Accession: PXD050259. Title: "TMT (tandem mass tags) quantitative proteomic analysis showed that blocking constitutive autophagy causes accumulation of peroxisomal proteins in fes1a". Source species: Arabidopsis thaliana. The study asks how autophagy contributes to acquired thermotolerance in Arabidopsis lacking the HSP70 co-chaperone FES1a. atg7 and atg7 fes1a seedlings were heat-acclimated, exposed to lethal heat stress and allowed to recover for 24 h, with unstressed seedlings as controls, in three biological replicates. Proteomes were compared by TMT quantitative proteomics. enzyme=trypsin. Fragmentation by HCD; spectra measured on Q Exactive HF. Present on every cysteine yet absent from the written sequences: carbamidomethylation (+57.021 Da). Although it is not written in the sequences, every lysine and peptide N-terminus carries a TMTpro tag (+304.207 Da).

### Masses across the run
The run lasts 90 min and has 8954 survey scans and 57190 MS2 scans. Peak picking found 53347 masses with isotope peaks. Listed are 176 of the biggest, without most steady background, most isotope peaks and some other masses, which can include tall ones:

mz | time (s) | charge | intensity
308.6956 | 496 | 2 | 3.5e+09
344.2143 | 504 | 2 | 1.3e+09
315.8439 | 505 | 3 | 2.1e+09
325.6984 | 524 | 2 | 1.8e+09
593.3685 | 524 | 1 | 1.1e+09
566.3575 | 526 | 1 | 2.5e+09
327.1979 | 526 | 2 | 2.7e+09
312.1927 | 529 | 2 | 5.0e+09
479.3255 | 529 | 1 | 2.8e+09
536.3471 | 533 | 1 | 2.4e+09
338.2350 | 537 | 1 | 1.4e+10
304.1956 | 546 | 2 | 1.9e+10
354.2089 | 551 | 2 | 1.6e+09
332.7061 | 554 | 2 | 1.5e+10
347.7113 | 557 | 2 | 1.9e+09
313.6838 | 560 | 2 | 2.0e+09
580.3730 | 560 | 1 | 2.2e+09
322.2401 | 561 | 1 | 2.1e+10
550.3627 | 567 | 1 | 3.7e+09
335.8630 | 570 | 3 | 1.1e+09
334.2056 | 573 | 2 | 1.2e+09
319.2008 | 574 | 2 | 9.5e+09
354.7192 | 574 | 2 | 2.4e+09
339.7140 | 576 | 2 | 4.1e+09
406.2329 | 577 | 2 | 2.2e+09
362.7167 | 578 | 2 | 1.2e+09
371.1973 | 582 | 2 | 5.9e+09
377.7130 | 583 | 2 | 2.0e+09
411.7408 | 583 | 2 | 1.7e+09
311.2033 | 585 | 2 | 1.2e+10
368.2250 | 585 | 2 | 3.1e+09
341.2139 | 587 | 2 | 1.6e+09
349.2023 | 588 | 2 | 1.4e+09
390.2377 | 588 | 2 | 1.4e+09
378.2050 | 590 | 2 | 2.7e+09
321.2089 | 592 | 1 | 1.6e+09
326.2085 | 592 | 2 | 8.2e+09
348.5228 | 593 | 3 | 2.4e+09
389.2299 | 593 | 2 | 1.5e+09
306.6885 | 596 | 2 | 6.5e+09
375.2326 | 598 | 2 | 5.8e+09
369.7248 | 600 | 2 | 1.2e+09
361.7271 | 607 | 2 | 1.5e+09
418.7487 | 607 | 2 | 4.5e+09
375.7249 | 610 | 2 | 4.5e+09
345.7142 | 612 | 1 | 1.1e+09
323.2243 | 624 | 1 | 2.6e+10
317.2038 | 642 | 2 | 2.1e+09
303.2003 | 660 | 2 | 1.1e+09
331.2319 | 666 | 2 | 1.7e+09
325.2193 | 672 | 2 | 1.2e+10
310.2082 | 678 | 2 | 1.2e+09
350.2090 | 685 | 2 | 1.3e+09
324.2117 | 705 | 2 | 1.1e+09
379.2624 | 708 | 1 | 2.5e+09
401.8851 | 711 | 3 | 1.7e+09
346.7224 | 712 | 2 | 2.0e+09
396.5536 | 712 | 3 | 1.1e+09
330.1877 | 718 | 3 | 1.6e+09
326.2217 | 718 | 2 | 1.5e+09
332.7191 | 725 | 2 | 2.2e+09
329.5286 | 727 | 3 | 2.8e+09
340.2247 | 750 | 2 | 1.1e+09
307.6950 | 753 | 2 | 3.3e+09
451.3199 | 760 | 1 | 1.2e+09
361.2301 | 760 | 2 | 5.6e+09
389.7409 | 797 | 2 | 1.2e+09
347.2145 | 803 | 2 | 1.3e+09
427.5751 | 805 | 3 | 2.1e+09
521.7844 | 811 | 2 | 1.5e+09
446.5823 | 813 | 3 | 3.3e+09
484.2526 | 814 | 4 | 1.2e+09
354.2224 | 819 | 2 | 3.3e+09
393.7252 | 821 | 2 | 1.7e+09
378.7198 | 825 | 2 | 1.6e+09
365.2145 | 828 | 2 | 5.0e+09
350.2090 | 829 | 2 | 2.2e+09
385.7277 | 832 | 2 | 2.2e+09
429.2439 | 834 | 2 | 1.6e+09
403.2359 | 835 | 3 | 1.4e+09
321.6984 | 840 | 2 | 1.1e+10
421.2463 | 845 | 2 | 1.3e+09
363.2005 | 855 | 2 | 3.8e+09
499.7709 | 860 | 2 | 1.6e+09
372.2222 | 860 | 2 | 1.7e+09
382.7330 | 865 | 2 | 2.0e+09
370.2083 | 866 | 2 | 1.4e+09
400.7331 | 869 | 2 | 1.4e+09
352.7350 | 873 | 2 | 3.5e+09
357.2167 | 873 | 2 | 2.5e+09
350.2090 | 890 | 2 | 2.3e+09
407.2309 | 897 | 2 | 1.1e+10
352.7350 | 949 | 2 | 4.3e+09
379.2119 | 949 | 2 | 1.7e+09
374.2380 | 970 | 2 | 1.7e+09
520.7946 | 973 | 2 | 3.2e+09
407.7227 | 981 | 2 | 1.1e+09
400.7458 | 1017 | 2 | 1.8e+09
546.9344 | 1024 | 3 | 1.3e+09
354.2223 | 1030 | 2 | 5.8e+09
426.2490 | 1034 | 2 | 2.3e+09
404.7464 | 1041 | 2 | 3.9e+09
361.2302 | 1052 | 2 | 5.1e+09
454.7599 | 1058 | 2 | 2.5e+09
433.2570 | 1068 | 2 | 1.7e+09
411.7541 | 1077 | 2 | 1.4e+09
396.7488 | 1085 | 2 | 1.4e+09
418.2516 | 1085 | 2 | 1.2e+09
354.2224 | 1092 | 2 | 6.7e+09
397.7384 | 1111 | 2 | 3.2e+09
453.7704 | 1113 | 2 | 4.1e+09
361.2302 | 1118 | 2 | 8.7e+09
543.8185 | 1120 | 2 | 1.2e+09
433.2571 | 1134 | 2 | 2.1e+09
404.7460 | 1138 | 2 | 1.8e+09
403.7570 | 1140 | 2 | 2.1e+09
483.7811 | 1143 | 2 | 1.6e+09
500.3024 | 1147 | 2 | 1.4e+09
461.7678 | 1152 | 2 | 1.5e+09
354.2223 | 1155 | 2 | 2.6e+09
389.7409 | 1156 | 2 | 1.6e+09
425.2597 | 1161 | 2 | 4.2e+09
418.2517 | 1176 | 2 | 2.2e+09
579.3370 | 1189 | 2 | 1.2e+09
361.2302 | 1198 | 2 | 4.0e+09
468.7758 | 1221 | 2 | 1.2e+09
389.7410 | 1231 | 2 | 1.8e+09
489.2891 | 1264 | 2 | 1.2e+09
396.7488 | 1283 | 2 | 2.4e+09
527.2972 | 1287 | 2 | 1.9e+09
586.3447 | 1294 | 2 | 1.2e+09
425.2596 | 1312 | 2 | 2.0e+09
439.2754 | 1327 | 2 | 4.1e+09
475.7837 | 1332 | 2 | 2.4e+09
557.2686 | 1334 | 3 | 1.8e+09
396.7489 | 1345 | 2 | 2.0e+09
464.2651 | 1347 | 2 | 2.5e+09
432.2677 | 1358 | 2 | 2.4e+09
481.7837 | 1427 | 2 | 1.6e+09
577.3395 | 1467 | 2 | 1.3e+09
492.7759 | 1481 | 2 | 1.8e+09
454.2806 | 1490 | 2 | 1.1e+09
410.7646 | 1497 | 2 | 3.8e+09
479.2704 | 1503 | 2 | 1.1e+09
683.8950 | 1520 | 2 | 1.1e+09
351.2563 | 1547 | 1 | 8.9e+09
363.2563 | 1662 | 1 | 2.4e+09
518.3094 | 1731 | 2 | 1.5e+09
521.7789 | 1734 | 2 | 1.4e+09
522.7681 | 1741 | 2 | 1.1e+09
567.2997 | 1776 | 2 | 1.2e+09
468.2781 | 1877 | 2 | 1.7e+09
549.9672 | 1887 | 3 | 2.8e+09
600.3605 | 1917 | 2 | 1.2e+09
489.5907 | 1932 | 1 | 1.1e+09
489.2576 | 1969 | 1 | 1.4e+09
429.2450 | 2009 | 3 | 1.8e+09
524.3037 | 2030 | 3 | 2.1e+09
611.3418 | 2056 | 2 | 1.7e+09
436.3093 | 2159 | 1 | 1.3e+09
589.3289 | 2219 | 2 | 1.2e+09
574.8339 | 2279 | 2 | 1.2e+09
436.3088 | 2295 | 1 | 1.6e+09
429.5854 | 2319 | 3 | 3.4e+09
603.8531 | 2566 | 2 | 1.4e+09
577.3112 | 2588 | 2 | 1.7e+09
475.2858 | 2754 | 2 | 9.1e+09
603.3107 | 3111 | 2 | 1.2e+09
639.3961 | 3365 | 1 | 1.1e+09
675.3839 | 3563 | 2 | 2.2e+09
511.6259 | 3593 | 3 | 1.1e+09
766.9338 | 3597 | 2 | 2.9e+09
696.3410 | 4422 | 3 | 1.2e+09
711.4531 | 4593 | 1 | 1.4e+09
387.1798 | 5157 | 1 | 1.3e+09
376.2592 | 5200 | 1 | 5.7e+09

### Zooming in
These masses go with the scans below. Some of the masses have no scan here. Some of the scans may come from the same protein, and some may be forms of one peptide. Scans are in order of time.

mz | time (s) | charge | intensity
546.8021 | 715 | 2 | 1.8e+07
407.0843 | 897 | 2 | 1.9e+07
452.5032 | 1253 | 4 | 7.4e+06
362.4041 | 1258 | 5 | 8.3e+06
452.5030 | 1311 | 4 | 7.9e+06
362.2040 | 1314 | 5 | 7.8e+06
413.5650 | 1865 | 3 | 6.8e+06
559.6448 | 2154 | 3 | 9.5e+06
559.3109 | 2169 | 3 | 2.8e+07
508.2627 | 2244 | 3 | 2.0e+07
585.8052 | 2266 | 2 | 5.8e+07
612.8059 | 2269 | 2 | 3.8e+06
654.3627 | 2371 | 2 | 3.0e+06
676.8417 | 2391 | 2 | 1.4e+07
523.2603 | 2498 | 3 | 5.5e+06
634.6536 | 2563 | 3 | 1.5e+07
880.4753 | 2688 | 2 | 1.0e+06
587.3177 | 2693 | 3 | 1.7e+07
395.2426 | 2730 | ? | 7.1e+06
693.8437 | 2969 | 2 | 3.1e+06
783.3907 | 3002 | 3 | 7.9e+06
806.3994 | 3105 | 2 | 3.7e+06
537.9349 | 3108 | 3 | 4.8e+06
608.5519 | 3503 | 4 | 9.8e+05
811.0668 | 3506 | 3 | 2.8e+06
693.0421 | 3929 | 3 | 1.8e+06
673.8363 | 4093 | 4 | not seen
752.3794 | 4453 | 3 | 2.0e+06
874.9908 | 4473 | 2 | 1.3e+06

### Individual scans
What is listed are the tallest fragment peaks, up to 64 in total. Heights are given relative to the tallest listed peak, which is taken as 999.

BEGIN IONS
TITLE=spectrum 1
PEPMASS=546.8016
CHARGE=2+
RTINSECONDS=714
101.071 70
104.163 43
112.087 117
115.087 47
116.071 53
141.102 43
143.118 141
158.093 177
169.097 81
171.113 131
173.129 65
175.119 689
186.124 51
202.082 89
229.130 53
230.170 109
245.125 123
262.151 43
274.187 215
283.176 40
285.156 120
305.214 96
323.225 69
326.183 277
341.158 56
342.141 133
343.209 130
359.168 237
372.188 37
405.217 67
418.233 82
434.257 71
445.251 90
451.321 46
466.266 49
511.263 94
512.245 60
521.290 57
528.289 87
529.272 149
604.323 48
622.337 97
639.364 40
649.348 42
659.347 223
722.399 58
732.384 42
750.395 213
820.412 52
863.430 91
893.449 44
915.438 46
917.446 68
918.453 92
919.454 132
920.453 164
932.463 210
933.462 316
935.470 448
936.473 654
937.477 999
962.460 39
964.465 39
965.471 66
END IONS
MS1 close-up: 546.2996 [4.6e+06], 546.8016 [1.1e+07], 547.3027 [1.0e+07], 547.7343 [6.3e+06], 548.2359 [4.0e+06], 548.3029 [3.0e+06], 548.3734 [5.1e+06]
Explained peaks: immonium Q at 101.071, immonium R-NH3 at 112.087, y1-NH3 at 158.093, y1 at 175.119, y2-NH3 at 229.130, tag ion at 305.214, y3-NH3 at 326.183, y3 at 343.209, b1 at 434.257, b2 at 521.290, b3-H2O at 604.323, b3 at 622.337, y6 at 659.347, a4 at 722.399, b4-H2O at 732.384, b4 at 750.395
Leading candidate: ESTQPAR
P(correct): 0.95
Source protein: chorismate mutase (AT9943_LOCUS18837, A0A7G2FDR8)

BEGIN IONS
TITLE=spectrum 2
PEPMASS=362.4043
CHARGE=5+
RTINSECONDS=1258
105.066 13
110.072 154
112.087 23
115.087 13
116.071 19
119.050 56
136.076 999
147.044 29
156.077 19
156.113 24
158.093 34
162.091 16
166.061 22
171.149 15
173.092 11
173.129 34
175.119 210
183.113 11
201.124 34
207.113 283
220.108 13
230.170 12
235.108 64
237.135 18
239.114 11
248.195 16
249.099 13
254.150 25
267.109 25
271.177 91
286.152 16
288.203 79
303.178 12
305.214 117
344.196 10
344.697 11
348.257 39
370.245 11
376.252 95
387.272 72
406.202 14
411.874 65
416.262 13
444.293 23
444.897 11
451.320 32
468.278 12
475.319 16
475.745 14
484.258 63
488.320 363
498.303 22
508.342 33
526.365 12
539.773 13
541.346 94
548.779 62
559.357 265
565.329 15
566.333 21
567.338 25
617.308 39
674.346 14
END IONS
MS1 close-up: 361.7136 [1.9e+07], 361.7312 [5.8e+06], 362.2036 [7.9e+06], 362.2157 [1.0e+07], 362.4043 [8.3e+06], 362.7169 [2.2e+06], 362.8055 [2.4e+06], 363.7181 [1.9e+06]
Explained peaks: immonium H at 110.072, immonium R-NH3 at 112.087, y1-NH3 at 158.093, y1 at 175.119, y2-NH3 at 286.152, y2 at 303.178, tag ion at 305.214, a1 at 348.257, b1 at 376.252, y9^3 at 411.874, y3 at 416.262, y10^3 at 444.897, b2 at 475.319, y7-NH3^2 at 475.745, y7^2 at 484.258, y8-H2O^2 at 539.773, y8^2 at 548.779, y9^2 at 617.308, y5 at 674.346
Leading candidate: AVVHEHREELQR as its M+1 isotope
P(correct): 0.99
Source protein: chorismate mutase (AT9943_LOCUS18837, A0A7G2FDR8)

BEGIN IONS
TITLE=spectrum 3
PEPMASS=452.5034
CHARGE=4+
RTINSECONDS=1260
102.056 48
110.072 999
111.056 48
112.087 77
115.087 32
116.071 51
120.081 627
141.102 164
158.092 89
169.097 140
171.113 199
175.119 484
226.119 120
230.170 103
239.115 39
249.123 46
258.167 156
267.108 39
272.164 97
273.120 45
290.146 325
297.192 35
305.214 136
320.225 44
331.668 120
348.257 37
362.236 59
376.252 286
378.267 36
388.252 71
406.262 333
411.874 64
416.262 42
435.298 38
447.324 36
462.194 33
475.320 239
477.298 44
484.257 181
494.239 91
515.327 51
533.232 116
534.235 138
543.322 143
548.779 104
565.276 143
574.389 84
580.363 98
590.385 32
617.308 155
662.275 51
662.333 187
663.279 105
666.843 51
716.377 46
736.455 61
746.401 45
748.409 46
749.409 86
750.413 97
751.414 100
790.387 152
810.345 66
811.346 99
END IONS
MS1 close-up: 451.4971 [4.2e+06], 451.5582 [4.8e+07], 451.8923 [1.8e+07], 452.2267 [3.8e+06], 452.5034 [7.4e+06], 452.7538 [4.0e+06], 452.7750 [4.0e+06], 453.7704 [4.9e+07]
Explained peaks: immonium E at 102.056, immonium H at 110.072, immonium R-NH3 at 112.087, y1-NH3 at 158.092, y1 at 175.119, tag ion at 305.214, a1 at 348.257, b1 at 376.252, y9^3 at 411.874, y3 at 416.262, a2 at 447.324, b2 at 475.320, y7^2 at 484.257, y8^2 at 548.779, b3 at 574.389, y9^2 at 617.308, y10^2 at 666.843, y11^2 at 716.377
Leading candidate: AVVHEHREELQR
P(correct): 0.99
Source protein: chorismate mutase (AT9943_LOCUS18837, A0A7G2FDR8)

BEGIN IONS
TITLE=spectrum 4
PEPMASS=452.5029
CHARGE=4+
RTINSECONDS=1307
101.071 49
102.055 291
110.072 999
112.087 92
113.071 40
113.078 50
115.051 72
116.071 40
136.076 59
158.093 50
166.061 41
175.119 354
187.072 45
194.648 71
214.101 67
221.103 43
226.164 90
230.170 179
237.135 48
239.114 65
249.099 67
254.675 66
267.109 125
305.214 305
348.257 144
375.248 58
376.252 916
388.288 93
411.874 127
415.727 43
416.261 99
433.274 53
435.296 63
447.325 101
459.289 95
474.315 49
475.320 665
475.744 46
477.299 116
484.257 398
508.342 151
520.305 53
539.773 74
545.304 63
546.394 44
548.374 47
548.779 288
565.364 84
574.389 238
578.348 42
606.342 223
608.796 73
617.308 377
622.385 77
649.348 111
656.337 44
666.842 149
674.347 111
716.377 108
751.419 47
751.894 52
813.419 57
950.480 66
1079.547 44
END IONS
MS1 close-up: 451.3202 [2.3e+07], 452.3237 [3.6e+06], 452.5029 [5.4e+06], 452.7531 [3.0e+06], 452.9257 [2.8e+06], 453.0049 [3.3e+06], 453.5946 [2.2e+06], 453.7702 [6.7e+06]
The same precursor as scan 3. Recurring here: scan 3's y1, y3, y7^2, y8^2, y9^2, y9^3, y10^2 and y11^2.
Explained peaks: immonium Q at 101.071, immonium E at 102.055, immonium H at 110.072, immonium R-NH3 at 112.087, y1-NH3 at 158.093, y1 at 175.119, VH internal at 237.135, HE-CO internal at 239.114, HE-H2O internal at 249.099, HE internal at 267.109, tag ion at 305.214, a1 at 348.257, b1 at 376.252, y9^3 at 411.874, y6^2 at 415.727, y3 at 416.261, a2 at 447.325, b2 at 475.320, y7-NH3^2 at 475.744, y7^2 at 484.257, y8-H2O^2 at 539.773, y4 at 545.304, a3 at 546.394, y8^2 at 548.779, b3 at 574.389, y9-NH3^2 at 608.796, y9^2 at 617.308, y5-H2O at 656.337, y10^2 at 666.842, y5 at 674.347, y11^2 at 716.377, y6-NH3 at 813.419, y7-NH3 at 950.480
Leading candidate: AVVHEHREELQR
P(correct): 0.99
Source protein: chorismate mutase (AT9943_LOCUS18837, A0A7G2FDR8)

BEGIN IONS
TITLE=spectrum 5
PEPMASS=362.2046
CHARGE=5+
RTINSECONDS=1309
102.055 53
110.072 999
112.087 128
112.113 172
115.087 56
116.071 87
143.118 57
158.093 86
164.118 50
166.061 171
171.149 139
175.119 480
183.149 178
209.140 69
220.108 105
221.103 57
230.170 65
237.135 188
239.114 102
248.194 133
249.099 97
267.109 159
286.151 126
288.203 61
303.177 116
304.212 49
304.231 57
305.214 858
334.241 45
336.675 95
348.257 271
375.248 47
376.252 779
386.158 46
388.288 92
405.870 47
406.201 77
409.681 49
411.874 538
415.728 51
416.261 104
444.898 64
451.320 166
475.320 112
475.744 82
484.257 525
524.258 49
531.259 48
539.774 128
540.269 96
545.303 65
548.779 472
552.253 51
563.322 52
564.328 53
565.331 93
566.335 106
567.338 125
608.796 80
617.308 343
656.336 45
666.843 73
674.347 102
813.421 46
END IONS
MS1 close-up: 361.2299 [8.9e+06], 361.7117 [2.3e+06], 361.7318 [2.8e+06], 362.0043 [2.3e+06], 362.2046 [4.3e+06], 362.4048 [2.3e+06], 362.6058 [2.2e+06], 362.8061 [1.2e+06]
Same neutral mass as scan 3, in a different charge state. Recurring here: that scan's b2, y1, y3, y7^2, y8^2, y9^2, y9^3 and y10^2.
Explained peaks: immonium E at 102.055, immonium H at 110.072, immonium R-NH3 at 112.087, y1-NH3 at 158.093, y1 at 175.119, VH-CO internal at 209.140, VH internal at 237.135, HE-CO internal at 239.114, HE-H2O internal at 249.099, HE internal at 267.109, y2-NH3 at 286.151, y2 at 303.177, tag ion at 305.214, a1 at 348.257, b1 at 376.252, y9^3 at 411.874, y6^2 at 415.728, y3 at 416.261, y10^3 at 444.898, b2 at 475.320, y7-NH3^2 at 475.744, y7^2 at 484.257, y8-H2O^2 at 539.774, y8-NH3^2 at 540.269, y4 at 545.303, y8^2 at 548.779, EHRE internal at 552.253, y9-NH3^2 at 608.796, y9^2 at 617.308, y5-H2O at 656.336, y10^2 at 666.843, y5 at 674.347, y6-NH3 at 813.421
Leading candidate: AVVHEHREELQR
P(correct): 0.99
Source protein: chorismate mutase (AT9943_LOCUS18837, A0A7G2FDR8)

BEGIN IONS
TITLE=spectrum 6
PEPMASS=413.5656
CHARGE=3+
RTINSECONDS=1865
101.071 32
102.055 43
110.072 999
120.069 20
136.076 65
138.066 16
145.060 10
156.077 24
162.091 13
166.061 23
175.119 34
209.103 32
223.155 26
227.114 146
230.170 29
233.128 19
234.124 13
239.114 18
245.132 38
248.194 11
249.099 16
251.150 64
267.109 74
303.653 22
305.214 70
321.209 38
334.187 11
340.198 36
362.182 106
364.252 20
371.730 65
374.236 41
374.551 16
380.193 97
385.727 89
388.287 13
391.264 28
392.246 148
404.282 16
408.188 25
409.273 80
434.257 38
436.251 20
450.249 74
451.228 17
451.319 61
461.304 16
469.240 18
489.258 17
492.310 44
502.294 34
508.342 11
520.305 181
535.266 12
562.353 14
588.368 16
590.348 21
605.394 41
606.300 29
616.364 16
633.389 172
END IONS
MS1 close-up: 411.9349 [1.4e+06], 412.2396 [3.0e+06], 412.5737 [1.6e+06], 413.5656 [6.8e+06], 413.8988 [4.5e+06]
Explained peaks: immonium Q at 101.071, immonium E at 102.055, immonium H at 110.072, y2-H2O at 209.103, LH-CO internal at 223.155, y2 at 227.114, HE-CO internal at 239.114, HE-H2O internal at 249.099, LH internal at 251.150, HE internal at 267.109, y5^2 at 303.653, tag ion at 305.214, y3 at 340.198, LHE-H2O internal at 362.182, a1 at 364.252, LHE internal at 380.193, b4^2 at 385.727, b1 at 392.246, b5^2 at 450.249, y4-H2O at 451.228, y4 at 469.240, a2 at 492.310, b2-H2O at 502.294, b2 at 520.305, a3 at 605.394, y5 at 606.300, b3-NH3 at 616.364, b3 at 633.389
Leading candidate: SQLHELHA
P(correct): 0.99
Source protein: Probable aquaporin PIP2-6 (PIP2-6, Q9ZV07)

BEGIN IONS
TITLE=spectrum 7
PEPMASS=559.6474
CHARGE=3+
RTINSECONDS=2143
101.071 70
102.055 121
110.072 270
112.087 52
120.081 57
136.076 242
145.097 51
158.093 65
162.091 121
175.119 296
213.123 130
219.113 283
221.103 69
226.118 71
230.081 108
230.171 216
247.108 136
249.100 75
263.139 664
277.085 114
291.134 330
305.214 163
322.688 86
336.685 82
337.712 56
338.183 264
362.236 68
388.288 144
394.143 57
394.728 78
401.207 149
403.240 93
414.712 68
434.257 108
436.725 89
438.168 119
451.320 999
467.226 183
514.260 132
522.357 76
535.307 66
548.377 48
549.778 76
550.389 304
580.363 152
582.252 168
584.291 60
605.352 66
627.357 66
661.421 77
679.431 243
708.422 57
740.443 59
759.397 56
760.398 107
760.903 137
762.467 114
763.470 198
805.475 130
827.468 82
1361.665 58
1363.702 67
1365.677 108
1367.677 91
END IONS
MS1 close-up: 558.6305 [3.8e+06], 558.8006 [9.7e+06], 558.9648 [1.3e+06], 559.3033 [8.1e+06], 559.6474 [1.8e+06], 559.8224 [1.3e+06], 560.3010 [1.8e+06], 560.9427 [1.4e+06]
Explained peaks: immonium E at 102.055, immonium R-NH3 at 112.087, immonium Y at 136.076, y1-NH3 at 158.093, y1 at 175.119, tag ion at 305.214, y2 at 338.183, b1 at 434.257, y3 at 467.226, y4 at 582.252, b5^2 at 605.352
Leading candidate: EKIDDEYR as its M+1 isotope
P(correct): 0.99
Source protein: chorismate mutase (AT9943_LOCUS18837, A0A7G2FDR8) (or a close relative)

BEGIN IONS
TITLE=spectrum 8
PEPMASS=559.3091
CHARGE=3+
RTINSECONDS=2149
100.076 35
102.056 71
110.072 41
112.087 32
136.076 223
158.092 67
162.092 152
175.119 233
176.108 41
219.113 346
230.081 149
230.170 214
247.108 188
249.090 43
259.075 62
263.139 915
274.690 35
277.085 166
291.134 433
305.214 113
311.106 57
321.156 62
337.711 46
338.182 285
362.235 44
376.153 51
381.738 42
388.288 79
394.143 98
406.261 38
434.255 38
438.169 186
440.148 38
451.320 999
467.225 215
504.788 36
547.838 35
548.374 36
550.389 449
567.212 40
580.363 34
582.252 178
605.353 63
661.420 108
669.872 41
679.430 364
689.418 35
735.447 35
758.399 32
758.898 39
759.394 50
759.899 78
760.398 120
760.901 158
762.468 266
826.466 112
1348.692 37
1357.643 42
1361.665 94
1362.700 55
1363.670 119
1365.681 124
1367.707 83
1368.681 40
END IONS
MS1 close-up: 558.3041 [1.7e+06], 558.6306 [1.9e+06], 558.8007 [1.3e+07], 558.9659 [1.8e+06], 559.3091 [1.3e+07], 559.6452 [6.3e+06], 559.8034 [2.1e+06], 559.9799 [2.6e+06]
Explained peaks: immonium E at 102.056, immonium R-NH3 at 112.087, immonium Y at 136.076, y1-NH3 at 158.092, y1 at 175.119, tag ion at 305.214, y2-NH3 at 321.156, y2 at 338.182, a1 at 406.261, b1 at 434.255, y3 at 467.225, b4^2 at 547.838, y4 at 582.252, b5^2 at 605.353, b6^2 at 669.872
Leading candidate: EKIDDEYR
P(correct): 0.99
Source protein: chorismate mutase (AT9943_LOCUS18837, A0A7G2FDR8) (or a close relative)

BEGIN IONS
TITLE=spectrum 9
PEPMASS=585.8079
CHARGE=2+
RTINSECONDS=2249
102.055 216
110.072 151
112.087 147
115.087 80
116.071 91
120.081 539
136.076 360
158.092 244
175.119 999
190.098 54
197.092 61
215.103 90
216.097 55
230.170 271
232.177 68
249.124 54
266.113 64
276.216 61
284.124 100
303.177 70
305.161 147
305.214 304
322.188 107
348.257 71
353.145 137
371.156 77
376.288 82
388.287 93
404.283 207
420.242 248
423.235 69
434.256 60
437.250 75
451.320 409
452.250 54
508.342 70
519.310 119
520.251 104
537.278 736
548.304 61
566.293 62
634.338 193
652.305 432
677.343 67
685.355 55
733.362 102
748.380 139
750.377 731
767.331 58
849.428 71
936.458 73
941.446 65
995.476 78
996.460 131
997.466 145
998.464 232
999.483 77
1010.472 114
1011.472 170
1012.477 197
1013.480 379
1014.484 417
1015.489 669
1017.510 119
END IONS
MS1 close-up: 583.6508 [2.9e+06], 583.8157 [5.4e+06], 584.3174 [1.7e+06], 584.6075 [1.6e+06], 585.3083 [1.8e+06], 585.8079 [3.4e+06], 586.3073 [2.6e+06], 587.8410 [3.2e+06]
Explained peaks: immonium R-NH3 at 112.087, immonium F at 120.081, y1-NH3 at 158.092, y1 at 175.119, y2-NH3 at 305.161, tag ion at 305.214, y2 at 322.188, a1 at 376.288, b1 at 404.283, y3 at 423.235, b2 at 519.310, y4-NH3 at 520.251, y4 at 537.278, b3 at 634.338, y5 at 652.305, b4 at 748.380, y6 at 767.331, b5 at 849.428
Leading candidate: VDDNTFR
P(correct): 0.99
Source protein: Uncharacterized protein T32M21_40 (T32M21_40, Q9LZ81)

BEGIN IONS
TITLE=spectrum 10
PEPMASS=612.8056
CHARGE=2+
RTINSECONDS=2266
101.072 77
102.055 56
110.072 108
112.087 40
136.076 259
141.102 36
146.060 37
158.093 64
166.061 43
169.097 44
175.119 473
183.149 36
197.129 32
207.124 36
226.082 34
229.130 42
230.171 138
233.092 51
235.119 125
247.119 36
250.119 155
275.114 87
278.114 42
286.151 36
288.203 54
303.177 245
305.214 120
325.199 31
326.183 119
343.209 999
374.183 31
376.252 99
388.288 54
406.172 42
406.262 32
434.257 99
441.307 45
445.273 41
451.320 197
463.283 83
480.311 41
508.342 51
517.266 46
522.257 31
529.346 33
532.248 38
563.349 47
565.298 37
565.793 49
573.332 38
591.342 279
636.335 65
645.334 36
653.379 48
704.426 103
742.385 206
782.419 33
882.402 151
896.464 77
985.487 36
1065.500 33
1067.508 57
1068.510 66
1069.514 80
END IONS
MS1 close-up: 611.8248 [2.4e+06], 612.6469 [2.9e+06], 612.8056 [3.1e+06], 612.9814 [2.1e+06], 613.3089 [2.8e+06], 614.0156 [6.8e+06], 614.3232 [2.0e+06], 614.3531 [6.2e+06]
Explained peaks: immonium E at 102.055, immonium R-NH3 at 112.087, y1-NH3 at 158.093, y1 at 175.119, y2-NH3 at 229.130, tag ion at 305.214, y3-H2O at 325.199, y3-NH3 at 326.183, y3 at 343.209, a1 at 406.262, b1 at 434.257, b2 at 565.298, b3 at 636.335, b5 at 882.402
Leading candidate: EMAMDPAR
P(correct): 0.90
Source protein: Nitrate reductase [NADH] 1 (NIA1, P11832)

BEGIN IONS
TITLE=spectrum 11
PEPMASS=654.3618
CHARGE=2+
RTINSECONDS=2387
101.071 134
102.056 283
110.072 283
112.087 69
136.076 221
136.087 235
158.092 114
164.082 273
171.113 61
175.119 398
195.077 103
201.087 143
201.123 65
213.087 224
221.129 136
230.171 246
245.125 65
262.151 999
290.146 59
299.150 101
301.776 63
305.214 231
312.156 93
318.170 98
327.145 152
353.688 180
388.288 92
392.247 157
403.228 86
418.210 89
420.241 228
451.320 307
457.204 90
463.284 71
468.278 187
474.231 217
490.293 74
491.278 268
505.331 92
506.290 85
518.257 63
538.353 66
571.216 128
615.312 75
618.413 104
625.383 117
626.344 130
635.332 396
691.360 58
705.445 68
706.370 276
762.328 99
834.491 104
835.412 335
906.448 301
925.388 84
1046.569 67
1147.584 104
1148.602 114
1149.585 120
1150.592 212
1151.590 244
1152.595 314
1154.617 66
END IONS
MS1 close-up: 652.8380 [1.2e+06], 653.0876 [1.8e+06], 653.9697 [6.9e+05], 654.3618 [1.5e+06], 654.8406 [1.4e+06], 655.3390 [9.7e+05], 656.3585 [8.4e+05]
Explained peaks: immonium E at 102.056, immonium R-NH3 at 112.087, y1-NH3 at 158.092, y1 at 175.119, y2-NH3 at 245.125, y2 at 262.151, tag ion at 305.214, b1 at 392.247, y4-NH3 at 457.204, y4 at 474.231, b2 at 505.331, b3 at 618.413, b4 at 705.445, b5 at 834.491, b7 at 1046.569
Leading candidate: SIISEPDSR
P(correct): 0.99
Source protein: Serine/threonine-protein kinase Nek5 (NEK5, Q0WPH8)

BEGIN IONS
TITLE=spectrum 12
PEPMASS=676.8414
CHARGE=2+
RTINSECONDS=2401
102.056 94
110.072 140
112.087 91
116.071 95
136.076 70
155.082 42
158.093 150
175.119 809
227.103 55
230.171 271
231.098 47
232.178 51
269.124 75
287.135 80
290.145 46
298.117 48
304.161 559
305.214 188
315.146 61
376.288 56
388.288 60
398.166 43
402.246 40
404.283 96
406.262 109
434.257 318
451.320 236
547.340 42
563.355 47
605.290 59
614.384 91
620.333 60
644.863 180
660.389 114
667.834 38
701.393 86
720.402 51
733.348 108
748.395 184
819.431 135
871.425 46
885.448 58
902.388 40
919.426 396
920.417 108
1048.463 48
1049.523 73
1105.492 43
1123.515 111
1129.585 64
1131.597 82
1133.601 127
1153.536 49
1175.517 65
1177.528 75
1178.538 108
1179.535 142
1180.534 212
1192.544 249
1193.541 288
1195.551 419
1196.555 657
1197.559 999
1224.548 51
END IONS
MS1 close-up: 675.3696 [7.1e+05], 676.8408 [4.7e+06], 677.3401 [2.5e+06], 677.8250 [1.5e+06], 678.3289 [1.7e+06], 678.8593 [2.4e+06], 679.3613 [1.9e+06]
Explained peaks: immonium E at 102.056, immonium R-NH3 at 112.087, y1-NH3 at 158.093, y1 at 175.119, y2-NH3 at 287.135, y2 at 304.161, tag ion at 305.214, WGA internal at 315.146, a1 at 406.262, b1 at 434.257, y5 at 605.290, b2 at 620.333, parent-H2O^2 at 667.834, a4 at 720.402, y7 at 733.348, b4 at 748.395, b5 at 819.431, y8 at 919.426, b7 at 1049.523
Leading candidate: EWGAATEER
P(correct): 0.99
Source protein: Uncharacterized protein (AN1_LOCUS16857, A0A5S9XP14)

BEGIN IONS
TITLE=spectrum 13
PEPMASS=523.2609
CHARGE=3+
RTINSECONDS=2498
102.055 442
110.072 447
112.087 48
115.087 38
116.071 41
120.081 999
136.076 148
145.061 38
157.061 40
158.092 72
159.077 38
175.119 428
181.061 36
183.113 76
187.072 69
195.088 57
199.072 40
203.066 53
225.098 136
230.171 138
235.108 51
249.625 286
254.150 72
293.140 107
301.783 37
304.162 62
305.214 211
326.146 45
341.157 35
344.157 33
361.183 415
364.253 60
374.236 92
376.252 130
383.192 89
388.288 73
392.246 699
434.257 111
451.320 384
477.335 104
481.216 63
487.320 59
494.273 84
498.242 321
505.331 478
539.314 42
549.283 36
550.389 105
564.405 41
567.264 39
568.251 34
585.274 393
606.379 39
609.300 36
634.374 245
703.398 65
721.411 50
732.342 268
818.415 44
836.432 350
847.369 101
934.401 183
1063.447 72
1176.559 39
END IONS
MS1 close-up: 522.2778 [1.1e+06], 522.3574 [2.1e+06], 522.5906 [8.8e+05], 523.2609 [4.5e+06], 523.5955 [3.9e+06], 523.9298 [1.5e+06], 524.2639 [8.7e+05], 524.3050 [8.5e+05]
Explained peaks: immonium E at 102.055, immonium H at 110.072, immonium R-NH3 at 112.087, immonium F at 120.081, y1-NH3 at 158.092, GE-CO internal at 159.077, y1 at 175.119, GE internal at 187.072, HG internal at 195.088, SD internal at 203.066, SH internal at 225.098, FS internal at 235.108, y4^2 at 249.625, y5^2 at 293.140, y2 at 304.162, tag ion at 305.214, y3-NH3 at 344.157, y3 at 361.183, a1 at 364.253, b1 at 392.246, a2 at 477.335, y4-NH3 at 481.216, b2-H2O at 487.320, y4 at 498.242, b2 at 505.331, y5-H2O at 567.264, y5-NH3 at 568.251, y5 at 585.274, a3 at 606.379, b3 at 634.374, b4-H2O at 703.398, b4 at 721.411, y6 at 732.342, b5-H2O at 818.415, b5 at 836.432, y7 at 847.369, y8 at 934.401, y9 at 1063.447
Leading candidate: SLESDFSHGER
P(correct): 0.99
Source protein: Vacuolar protein sorting-associated protein 54, chloroplastic (VPS54, F4JT76)

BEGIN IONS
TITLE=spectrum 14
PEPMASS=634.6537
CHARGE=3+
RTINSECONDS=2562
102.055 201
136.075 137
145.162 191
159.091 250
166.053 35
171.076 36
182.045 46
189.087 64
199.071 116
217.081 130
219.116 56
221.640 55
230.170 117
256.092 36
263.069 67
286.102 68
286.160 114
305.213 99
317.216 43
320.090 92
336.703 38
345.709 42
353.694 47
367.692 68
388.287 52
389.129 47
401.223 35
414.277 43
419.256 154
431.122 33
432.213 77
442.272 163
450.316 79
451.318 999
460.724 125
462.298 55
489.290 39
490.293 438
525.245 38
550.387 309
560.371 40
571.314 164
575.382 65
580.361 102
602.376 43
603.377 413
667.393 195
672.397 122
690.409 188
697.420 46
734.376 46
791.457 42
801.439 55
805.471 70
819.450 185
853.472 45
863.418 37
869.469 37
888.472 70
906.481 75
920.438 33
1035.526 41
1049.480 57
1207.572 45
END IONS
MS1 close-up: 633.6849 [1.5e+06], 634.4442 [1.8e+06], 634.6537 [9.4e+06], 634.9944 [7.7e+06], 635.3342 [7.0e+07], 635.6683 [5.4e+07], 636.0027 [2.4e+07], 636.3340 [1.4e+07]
Explained peaks: immonium E at 102.055, immonium Y at 136.075, immonium W at 159.091, b1^2 at 221.640, b2^2 at 286.160, tag ion at 305.213, b3^2 at 367.692, a1 at 414.277, b4^2 at 432.213, b1 at 442.272, y1 at 451.318, b5^2 at 460.724, b6^2 at 525.245, b2 at 571.314, y2 at 580.361, y3 at 667.393, b3 at 734.376, y4 at 853.472, b4 at 863.418, b5 at 920.438, b6 at 1049.480
Leading candidate: HEYEGEWSEK
P(correct): 0.99
Source protein: chorismate mutase (AT9943_LOCUS18837, A0A7G2FDR8)
Likely co-fragmented peptide: NALSESEGDM(ox)VK (3+, m/z 635.34): b2 at 490.293, y2 at 550.387, b3 at 603.377, b4 at 690.409, y3 at 697.420, b5 at 819.450, y5 at 869.469, b6 at 906.481, b7 at 1035.526, b9 at 1207.572

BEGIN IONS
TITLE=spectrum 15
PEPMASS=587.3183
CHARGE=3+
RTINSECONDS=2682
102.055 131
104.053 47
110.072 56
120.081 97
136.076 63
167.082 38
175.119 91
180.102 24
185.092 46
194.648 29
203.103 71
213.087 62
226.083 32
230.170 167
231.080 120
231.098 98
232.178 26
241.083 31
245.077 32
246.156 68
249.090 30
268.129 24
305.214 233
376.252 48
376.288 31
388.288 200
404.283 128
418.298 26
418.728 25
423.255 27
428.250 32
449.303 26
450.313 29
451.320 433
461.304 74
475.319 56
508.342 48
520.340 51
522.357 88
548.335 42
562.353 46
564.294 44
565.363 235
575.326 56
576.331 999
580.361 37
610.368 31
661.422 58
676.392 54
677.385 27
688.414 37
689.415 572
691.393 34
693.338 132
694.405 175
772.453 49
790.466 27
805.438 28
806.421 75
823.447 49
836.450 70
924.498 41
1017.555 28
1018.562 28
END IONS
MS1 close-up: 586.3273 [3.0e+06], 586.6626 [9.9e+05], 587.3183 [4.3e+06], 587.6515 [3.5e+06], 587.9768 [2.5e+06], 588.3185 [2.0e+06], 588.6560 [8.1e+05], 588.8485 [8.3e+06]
Explained peaks: immonium E at 102.055, immonium M at 104.053, TE-CO internal at 203.103, TE-H2O internal at 213.087, M(ox)T-H2O internal at 231.080, TE internal at 231.098, M(ox)T internal at 249.090, tag ion at 305.214, a1 at 376.288, b1 at 404.283, y1 at 451.320, b2 at 461.304, a3 at 548.335, y2 at 565.363, b3 at 576.331, a4 at 661.422, y3-H2O at 676.392, y3-NH3 at 677.385, b4 at 689.415, y3 at 694.405, b5-CH4SO at 772.453, y4-H2O at 805.438, y4-NH3 at 806.421, y4 at 823.447, b5 at 836.450, y5 at 924.498
Leading candidate: VGDIM(ox)TEENK
P(correct): 0.99
Source protein: chorismate mutase (AT9943_LOCUS18837, A0A7G2FDR8)

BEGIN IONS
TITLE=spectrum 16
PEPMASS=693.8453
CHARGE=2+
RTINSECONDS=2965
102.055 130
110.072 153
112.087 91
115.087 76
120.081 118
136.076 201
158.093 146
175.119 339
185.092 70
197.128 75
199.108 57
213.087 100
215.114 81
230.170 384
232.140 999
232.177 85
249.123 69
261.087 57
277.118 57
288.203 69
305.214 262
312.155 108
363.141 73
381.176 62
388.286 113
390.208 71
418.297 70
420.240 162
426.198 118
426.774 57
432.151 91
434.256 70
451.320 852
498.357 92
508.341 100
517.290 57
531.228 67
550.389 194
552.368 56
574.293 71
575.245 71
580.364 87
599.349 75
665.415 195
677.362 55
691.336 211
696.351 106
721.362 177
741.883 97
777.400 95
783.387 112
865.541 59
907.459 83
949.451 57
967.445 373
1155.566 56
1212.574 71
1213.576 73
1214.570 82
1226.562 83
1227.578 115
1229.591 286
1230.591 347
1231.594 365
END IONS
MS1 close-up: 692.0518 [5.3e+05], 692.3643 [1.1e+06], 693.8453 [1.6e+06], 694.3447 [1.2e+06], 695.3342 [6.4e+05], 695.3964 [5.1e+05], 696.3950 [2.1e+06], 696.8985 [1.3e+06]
Explained peaks: immonium E at 102.055, immonium R-NH3 at 112.087, immonium F at 120.081, y1-NH3 at 158.093, y1 at 175.119, y2-NH3 at 215.114, y2 at 232.140, tag ion at 305.214, b1 at 420.240, y7 at 691.336, b3 at 696.351, b4 at 783.387, y9-H2O at 949.451, y9 at 967.445, b8 at 1155.566, b9 at 1212.574, b9 isotope at 1213.576, b9 2nd isotope at 1214.570
Leading candidate: DFESLGSDGR
P(correct): 0.98
Source protein: RNA-binding protein Y14 (Y14, F4I9J7)

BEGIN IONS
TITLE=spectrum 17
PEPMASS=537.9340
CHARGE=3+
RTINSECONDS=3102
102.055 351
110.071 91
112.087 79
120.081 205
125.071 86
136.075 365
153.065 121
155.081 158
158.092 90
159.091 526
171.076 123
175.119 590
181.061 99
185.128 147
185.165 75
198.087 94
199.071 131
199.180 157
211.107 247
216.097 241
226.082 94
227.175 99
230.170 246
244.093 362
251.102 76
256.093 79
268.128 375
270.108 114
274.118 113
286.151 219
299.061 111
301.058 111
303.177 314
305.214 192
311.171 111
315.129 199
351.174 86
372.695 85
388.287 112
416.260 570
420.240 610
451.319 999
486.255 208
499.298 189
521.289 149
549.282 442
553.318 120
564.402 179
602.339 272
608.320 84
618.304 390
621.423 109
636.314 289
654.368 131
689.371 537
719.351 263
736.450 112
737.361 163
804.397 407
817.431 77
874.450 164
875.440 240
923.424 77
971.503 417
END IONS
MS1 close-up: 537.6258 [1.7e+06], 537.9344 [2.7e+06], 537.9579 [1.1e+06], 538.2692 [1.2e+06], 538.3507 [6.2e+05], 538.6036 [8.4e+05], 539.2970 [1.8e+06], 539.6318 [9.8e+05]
Explained peaks: immonium E at 102.055, immonium R-NH3 at 112.087, y1-NH3 at 158.092, immonium W at 159.091, y1 at 175.119, SW internal at 274.118, y2-NH3 at 286.151, y2 at 303.177, tag ion at 305.214, y3 at 416.260, b1 at 420.240, a2 at 521.289, b2 at 549.282, y4 at 602.339, a3 at 608.320, b3-H2O at 618.304, b3 at 636.314, y5 at 689.371, b4-H2O at 719.351, b4 at 737.361, y6 at 804.397, y7 at 875.440, b6 at 923.424
Leading candidate: DESTADSWIQR
P(correct): 0.99
Source protein: Nitrate reductase [NADH] 1 (NIA1, P11832)

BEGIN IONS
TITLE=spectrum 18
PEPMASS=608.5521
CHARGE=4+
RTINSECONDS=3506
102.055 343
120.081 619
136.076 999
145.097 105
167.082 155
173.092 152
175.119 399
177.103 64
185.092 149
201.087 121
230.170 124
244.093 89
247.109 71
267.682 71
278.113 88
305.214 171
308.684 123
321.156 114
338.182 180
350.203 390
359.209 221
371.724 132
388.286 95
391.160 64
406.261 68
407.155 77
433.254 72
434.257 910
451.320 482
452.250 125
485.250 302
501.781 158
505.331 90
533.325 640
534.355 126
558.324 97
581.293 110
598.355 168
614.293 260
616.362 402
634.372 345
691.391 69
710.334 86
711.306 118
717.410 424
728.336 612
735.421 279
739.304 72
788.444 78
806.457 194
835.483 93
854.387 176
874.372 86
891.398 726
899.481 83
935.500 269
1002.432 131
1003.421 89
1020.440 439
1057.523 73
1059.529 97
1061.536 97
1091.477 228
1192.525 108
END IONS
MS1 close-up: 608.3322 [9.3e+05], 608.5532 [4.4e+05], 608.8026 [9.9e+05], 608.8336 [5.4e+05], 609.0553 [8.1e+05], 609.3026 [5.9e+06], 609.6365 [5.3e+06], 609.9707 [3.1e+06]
Explained peaks: immonium E at 102.055, immonium F at 120.081, tag ion at 305.214, y1 at 451.320, b1 at 452.250, y2-CH4SO at 534.355, b2 at 581.293, y2 at 598.355, b3 at 710.334, y5-CH4SO at 835.483, b5 at 854.387, y5 at 899.481
Leading candidate: M(ox)EESGFESTTISDVM(ox)K
P(correct): 0.90
Source protein: chorismate mutase (AT9943_LOCUS18837, A0A7G2FDR8)
Likely co-fragmented peptide: EVTTAEYNEFYR (3+, m/z 609.30): y1 at 175.119, y2 at 338.182, y3 at 485.250, b2 at 533.325, y4 at 614.293, b3 at 634.372, y5 at 728.336, b4 at 735.421, b5 at 806.457, y6 at 891.398, b6 at 935.500, y7 at 1020.440, y8 at 1091.477, y9 at 1192.525

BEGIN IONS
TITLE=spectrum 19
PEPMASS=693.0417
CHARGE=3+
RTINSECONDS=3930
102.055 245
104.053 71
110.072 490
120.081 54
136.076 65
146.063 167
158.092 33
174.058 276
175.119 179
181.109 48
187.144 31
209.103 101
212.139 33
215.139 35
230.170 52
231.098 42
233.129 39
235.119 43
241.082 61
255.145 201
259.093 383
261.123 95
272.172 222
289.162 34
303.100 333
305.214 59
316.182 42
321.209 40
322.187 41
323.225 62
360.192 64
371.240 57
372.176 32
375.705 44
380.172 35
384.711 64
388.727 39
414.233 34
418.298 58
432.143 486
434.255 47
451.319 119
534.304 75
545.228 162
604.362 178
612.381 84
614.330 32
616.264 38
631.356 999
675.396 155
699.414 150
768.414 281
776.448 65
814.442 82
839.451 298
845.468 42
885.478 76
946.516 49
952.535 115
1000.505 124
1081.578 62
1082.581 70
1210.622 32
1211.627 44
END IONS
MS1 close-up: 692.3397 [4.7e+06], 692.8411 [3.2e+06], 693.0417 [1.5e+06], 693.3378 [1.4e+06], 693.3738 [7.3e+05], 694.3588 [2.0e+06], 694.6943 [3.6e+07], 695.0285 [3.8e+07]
Explained peaks: immonium E at 102.055, y1-NH3 at 158.092, y1 at 175.119, tag ion at 305.214, b1 at 418.298, b3 at 604.362, y5 at 612.381, b4 at 675.396, y6 at 699.414, b5 at 776.448, y7 at 814.442, b6-H2O at 845.468, y8 at 885.478, b7-H2O at 946.516, y9 at 1000.505
Leading candidate: LGEATSTLDADSPVIQR
P(correct): 0.99
Source protein: tRNA pseudouridine(55) synthase (F18O22_250, Q9LY83)

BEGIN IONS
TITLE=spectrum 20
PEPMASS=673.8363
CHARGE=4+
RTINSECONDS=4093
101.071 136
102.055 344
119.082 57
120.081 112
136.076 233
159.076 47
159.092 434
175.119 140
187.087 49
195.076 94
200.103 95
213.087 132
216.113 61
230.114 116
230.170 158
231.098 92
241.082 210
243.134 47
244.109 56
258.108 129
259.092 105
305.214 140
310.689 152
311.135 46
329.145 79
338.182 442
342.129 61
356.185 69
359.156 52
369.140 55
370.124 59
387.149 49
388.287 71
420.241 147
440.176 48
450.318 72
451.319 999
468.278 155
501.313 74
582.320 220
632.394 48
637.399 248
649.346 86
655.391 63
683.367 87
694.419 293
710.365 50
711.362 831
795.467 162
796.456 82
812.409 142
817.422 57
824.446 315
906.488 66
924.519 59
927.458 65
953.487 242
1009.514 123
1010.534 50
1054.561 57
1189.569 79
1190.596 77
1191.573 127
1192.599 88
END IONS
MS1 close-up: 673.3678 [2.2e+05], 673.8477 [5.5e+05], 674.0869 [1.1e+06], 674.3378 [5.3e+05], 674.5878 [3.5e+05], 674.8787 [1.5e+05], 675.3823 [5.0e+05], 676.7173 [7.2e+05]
Explained peaks: immonium Q at 101.071, immonium E at 102.055, immonium Y at 136.076, TG internal at 159.076, immonium W at 159.092, AQ internal at 200.103, ET-H2O internal at 213.087, GW-CO internal at 216.113, TQ internal at 230.114, ET internal at 231.098, EE-H2O internal at 241.082, EL internal at 243.134, GW internal at 244.109, QE internal at 258.108, EE internal at 259.092, tag ion at 305.214, y2-NH3^2 at 310.689, EAQ-H2O internal at 311.135, EAQ internal at 329.145, ETQ internal at 359.156, QEE-H2O internal at 369.140, QEE internal at 387.149, y1 at 451.319, b1 at 468.278, b2 at 582.320, y2 at 637.399, a3 at 683.367, y3 at 694.419, b3 at 711.362, y4 at 795.467, a4 at 796.456, b4 at 824.446, y5 at 924.519, b5 at 953.487
Leading candidate: YNELETQEEAQEETGWK
P(correct): 0.99
Source protein: chorismate mutase (AT9943_LOCUS18837, A0A7G2FDR8) (or a close relative)

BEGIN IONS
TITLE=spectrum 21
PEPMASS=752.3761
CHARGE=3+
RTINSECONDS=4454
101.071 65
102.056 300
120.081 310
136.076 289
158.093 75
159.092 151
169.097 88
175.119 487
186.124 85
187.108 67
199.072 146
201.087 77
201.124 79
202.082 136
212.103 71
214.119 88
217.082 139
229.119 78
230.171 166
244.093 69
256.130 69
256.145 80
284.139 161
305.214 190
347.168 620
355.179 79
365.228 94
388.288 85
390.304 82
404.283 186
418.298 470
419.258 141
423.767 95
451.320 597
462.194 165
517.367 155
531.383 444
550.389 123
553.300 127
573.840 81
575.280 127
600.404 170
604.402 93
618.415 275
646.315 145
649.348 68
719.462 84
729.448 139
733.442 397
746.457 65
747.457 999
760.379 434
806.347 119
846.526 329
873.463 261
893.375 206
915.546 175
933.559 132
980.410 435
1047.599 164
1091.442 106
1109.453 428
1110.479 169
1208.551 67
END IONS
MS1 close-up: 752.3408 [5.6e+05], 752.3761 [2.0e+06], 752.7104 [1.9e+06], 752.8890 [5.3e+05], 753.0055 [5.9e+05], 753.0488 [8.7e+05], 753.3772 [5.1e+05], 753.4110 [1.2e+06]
Explained peaks: immonium E at 102.056, y1-NH3 at 158.093, VS-H2O internal at 169.097, y1 at 175.119, NV-CO internal at 186.124, VS internal at 187.108, SE-H2O internal at 199.072, IS internal at 201.124, SN internal at 202.082, NV internal at 214.119, SE internal at 217.082, EV internal at 229.119, tag ion at 305.214, y3 at 347.168, a1 at 390.304, b1 at 418.298, y4 at 462.194, b2 at 531.383, y5 at 575.280, b3-H2O at 600.404, b3 at 618.415, y6 at 646.315, a4 at 719.462, b4-H2O at 729.448, b4 at 747.457, y7 at 806.347, b5 at 846.526, y8 at 893.375, b6-H2O at 915.546, b6 at 933.559, y9 at 980.410, b7 at 1047.599, y10-H2O at 1091.442, y10 at 1109.453
Leading candidate: LISEVSNVESSCALDGDR
P(correct): 0.99
Source protein: Protein NUCLEAR FUSION DEFECTIVE 2 (NFD2, Q9FYL8)

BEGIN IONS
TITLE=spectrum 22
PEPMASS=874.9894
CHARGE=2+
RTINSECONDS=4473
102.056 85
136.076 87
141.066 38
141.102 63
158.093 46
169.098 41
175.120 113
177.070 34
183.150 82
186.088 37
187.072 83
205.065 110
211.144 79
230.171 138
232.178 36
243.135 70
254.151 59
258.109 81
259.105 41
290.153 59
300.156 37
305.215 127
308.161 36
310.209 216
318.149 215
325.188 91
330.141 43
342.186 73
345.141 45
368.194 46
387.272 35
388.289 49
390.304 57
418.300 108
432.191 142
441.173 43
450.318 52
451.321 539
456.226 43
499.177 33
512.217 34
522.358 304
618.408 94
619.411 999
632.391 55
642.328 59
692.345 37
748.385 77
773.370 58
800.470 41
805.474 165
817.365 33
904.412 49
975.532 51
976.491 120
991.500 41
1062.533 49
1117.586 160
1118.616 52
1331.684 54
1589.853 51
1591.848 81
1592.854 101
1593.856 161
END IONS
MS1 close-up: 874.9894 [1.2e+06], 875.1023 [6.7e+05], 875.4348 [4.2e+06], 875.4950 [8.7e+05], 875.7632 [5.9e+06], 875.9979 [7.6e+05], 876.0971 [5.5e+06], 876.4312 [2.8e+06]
Explained peaks: immonium E at 102.056, y1-NH3 at 158.093, y1 at 175.120, tag ion at 305.215, y3 at 387.272, a1 at 390.304, b1 at 418.300, b3 at 632.391, y7 at 800.470, y10 at 1117.586, y12 at 1331.684
Leading candidate: IVDSTENLGEVLR
P(correct): 0.90
Source protein: chorismate mutase (AT9943_LOCUS18837, A0A7G2FDR8) (or a close relative)

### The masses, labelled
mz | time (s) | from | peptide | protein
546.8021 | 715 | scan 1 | ESTQPAR | chorismate mutase (A0A7G2FDR8)
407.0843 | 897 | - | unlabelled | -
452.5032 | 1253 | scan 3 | AVVHEHREELQR | chorismate mutase (A0A7G2FDR8)
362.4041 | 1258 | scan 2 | AVVHEHREELQR as its M+1 isotope | chorismate mutase (A0A7G2FDR8)
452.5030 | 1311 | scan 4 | AVVHEHREELQR | chorismate mutase (A0A7G2FDR8)
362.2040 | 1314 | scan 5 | AVVHEHREELQR | chorismate mutase (A0A7G2FDR8)
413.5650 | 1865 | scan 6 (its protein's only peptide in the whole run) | SQLHELHA | PIP2-6 (rests on one peptide)
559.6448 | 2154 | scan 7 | EKIDDEYR as its M+1 isotope | chorismate mutase (A0A7G2FDR8) (or a close relative)
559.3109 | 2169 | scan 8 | EKIDDEYR | chorismate mutase (A0A7G2FDR8) (or a close relative)
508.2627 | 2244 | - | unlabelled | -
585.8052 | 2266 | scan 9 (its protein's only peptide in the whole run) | VDDNTFR | Uncharacterized protein T32M21_40 (Q9LZ81) (rests on one peptide)
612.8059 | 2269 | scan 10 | EMAMDPAR | NIA1
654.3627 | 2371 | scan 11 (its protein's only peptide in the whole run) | SIISEPDSR | NEK5 (rests on one peptide)
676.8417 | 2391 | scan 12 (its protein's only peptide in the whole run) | EWGAATEER | Uncharacterized protein (A0A5S9XP14) (rests on one peptide)
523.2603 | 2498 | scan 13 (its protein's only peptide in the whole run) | SLESDFSHGER | VPS54 (rests on one peptide)
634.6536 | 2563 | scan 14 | HEYEGEWSEK | chorismate mutase (A0A7G2FDR8)
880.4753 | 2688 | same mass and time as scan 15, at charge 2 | VGDIM(ox)TEENK | chorismate mutase (A0A7G2FDR8)
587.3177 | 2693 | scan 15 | VGDIM(ox)TEENK | chorismate mutase (A0A7G2FDR8)
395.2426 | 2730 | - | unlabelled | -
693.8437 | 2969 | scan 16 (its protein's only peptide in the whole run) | DFESLGSDGR | Y14 (rests on one peptide)
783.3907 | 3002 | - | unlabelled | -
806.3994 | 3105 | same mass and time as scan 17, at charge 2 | DESTADSWIQR | NIA1
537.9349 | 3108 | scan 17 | DESTADSWIQR | NIA1
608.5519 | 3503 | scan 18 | M(ox)EESGFESTTISDVM(ox)K | chorismate mutase (A0A7G2FDR8)
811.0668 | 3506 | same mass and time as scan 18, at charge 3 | M(ox)EESGFESTTISDVM(ox)K | chorismate mutase (A0A7G2FDR8)
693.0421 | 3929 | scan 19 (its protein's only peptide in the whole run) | LGEATSTLDADSPVIQR | tRNA pseudouridine(55) synthase (Q9LY83) (rests on one peptide)
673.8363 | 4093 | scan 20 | YNELETQEEAQEETGWK | chorismate mutase (A0A7G2FDR8) (or a close relative)
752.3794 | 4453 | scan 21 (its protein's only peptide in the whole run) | LISEVSNVESSCALDGDR | NFD2 (rests on one peptide)
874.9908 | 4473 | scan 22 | IVDSTENLGEVLR | chorismate mutase (A0A7G2FDR8) (or a close relative)

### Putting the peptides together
- Scans 1, 2, 3, 4, 5, 7, 8, 14, 15, 18, 20 and 22: 8 peptides of chorismate mutase (AT9943_LOCUS18837, A0A7G2FDR8). These scans cover residues 320-342, 412-421, 466-477, 564-576, 613-620, 701-710 and 803-819 of its 1133 residues. 3 of the peptides could also come from a close relative.
- Scans 10 and 17: 2 peptides of Nitrate reductase [NADH] 1 (NIA1, P11832). These scans cover residues 103-113 and 273-280 of its 917 residues.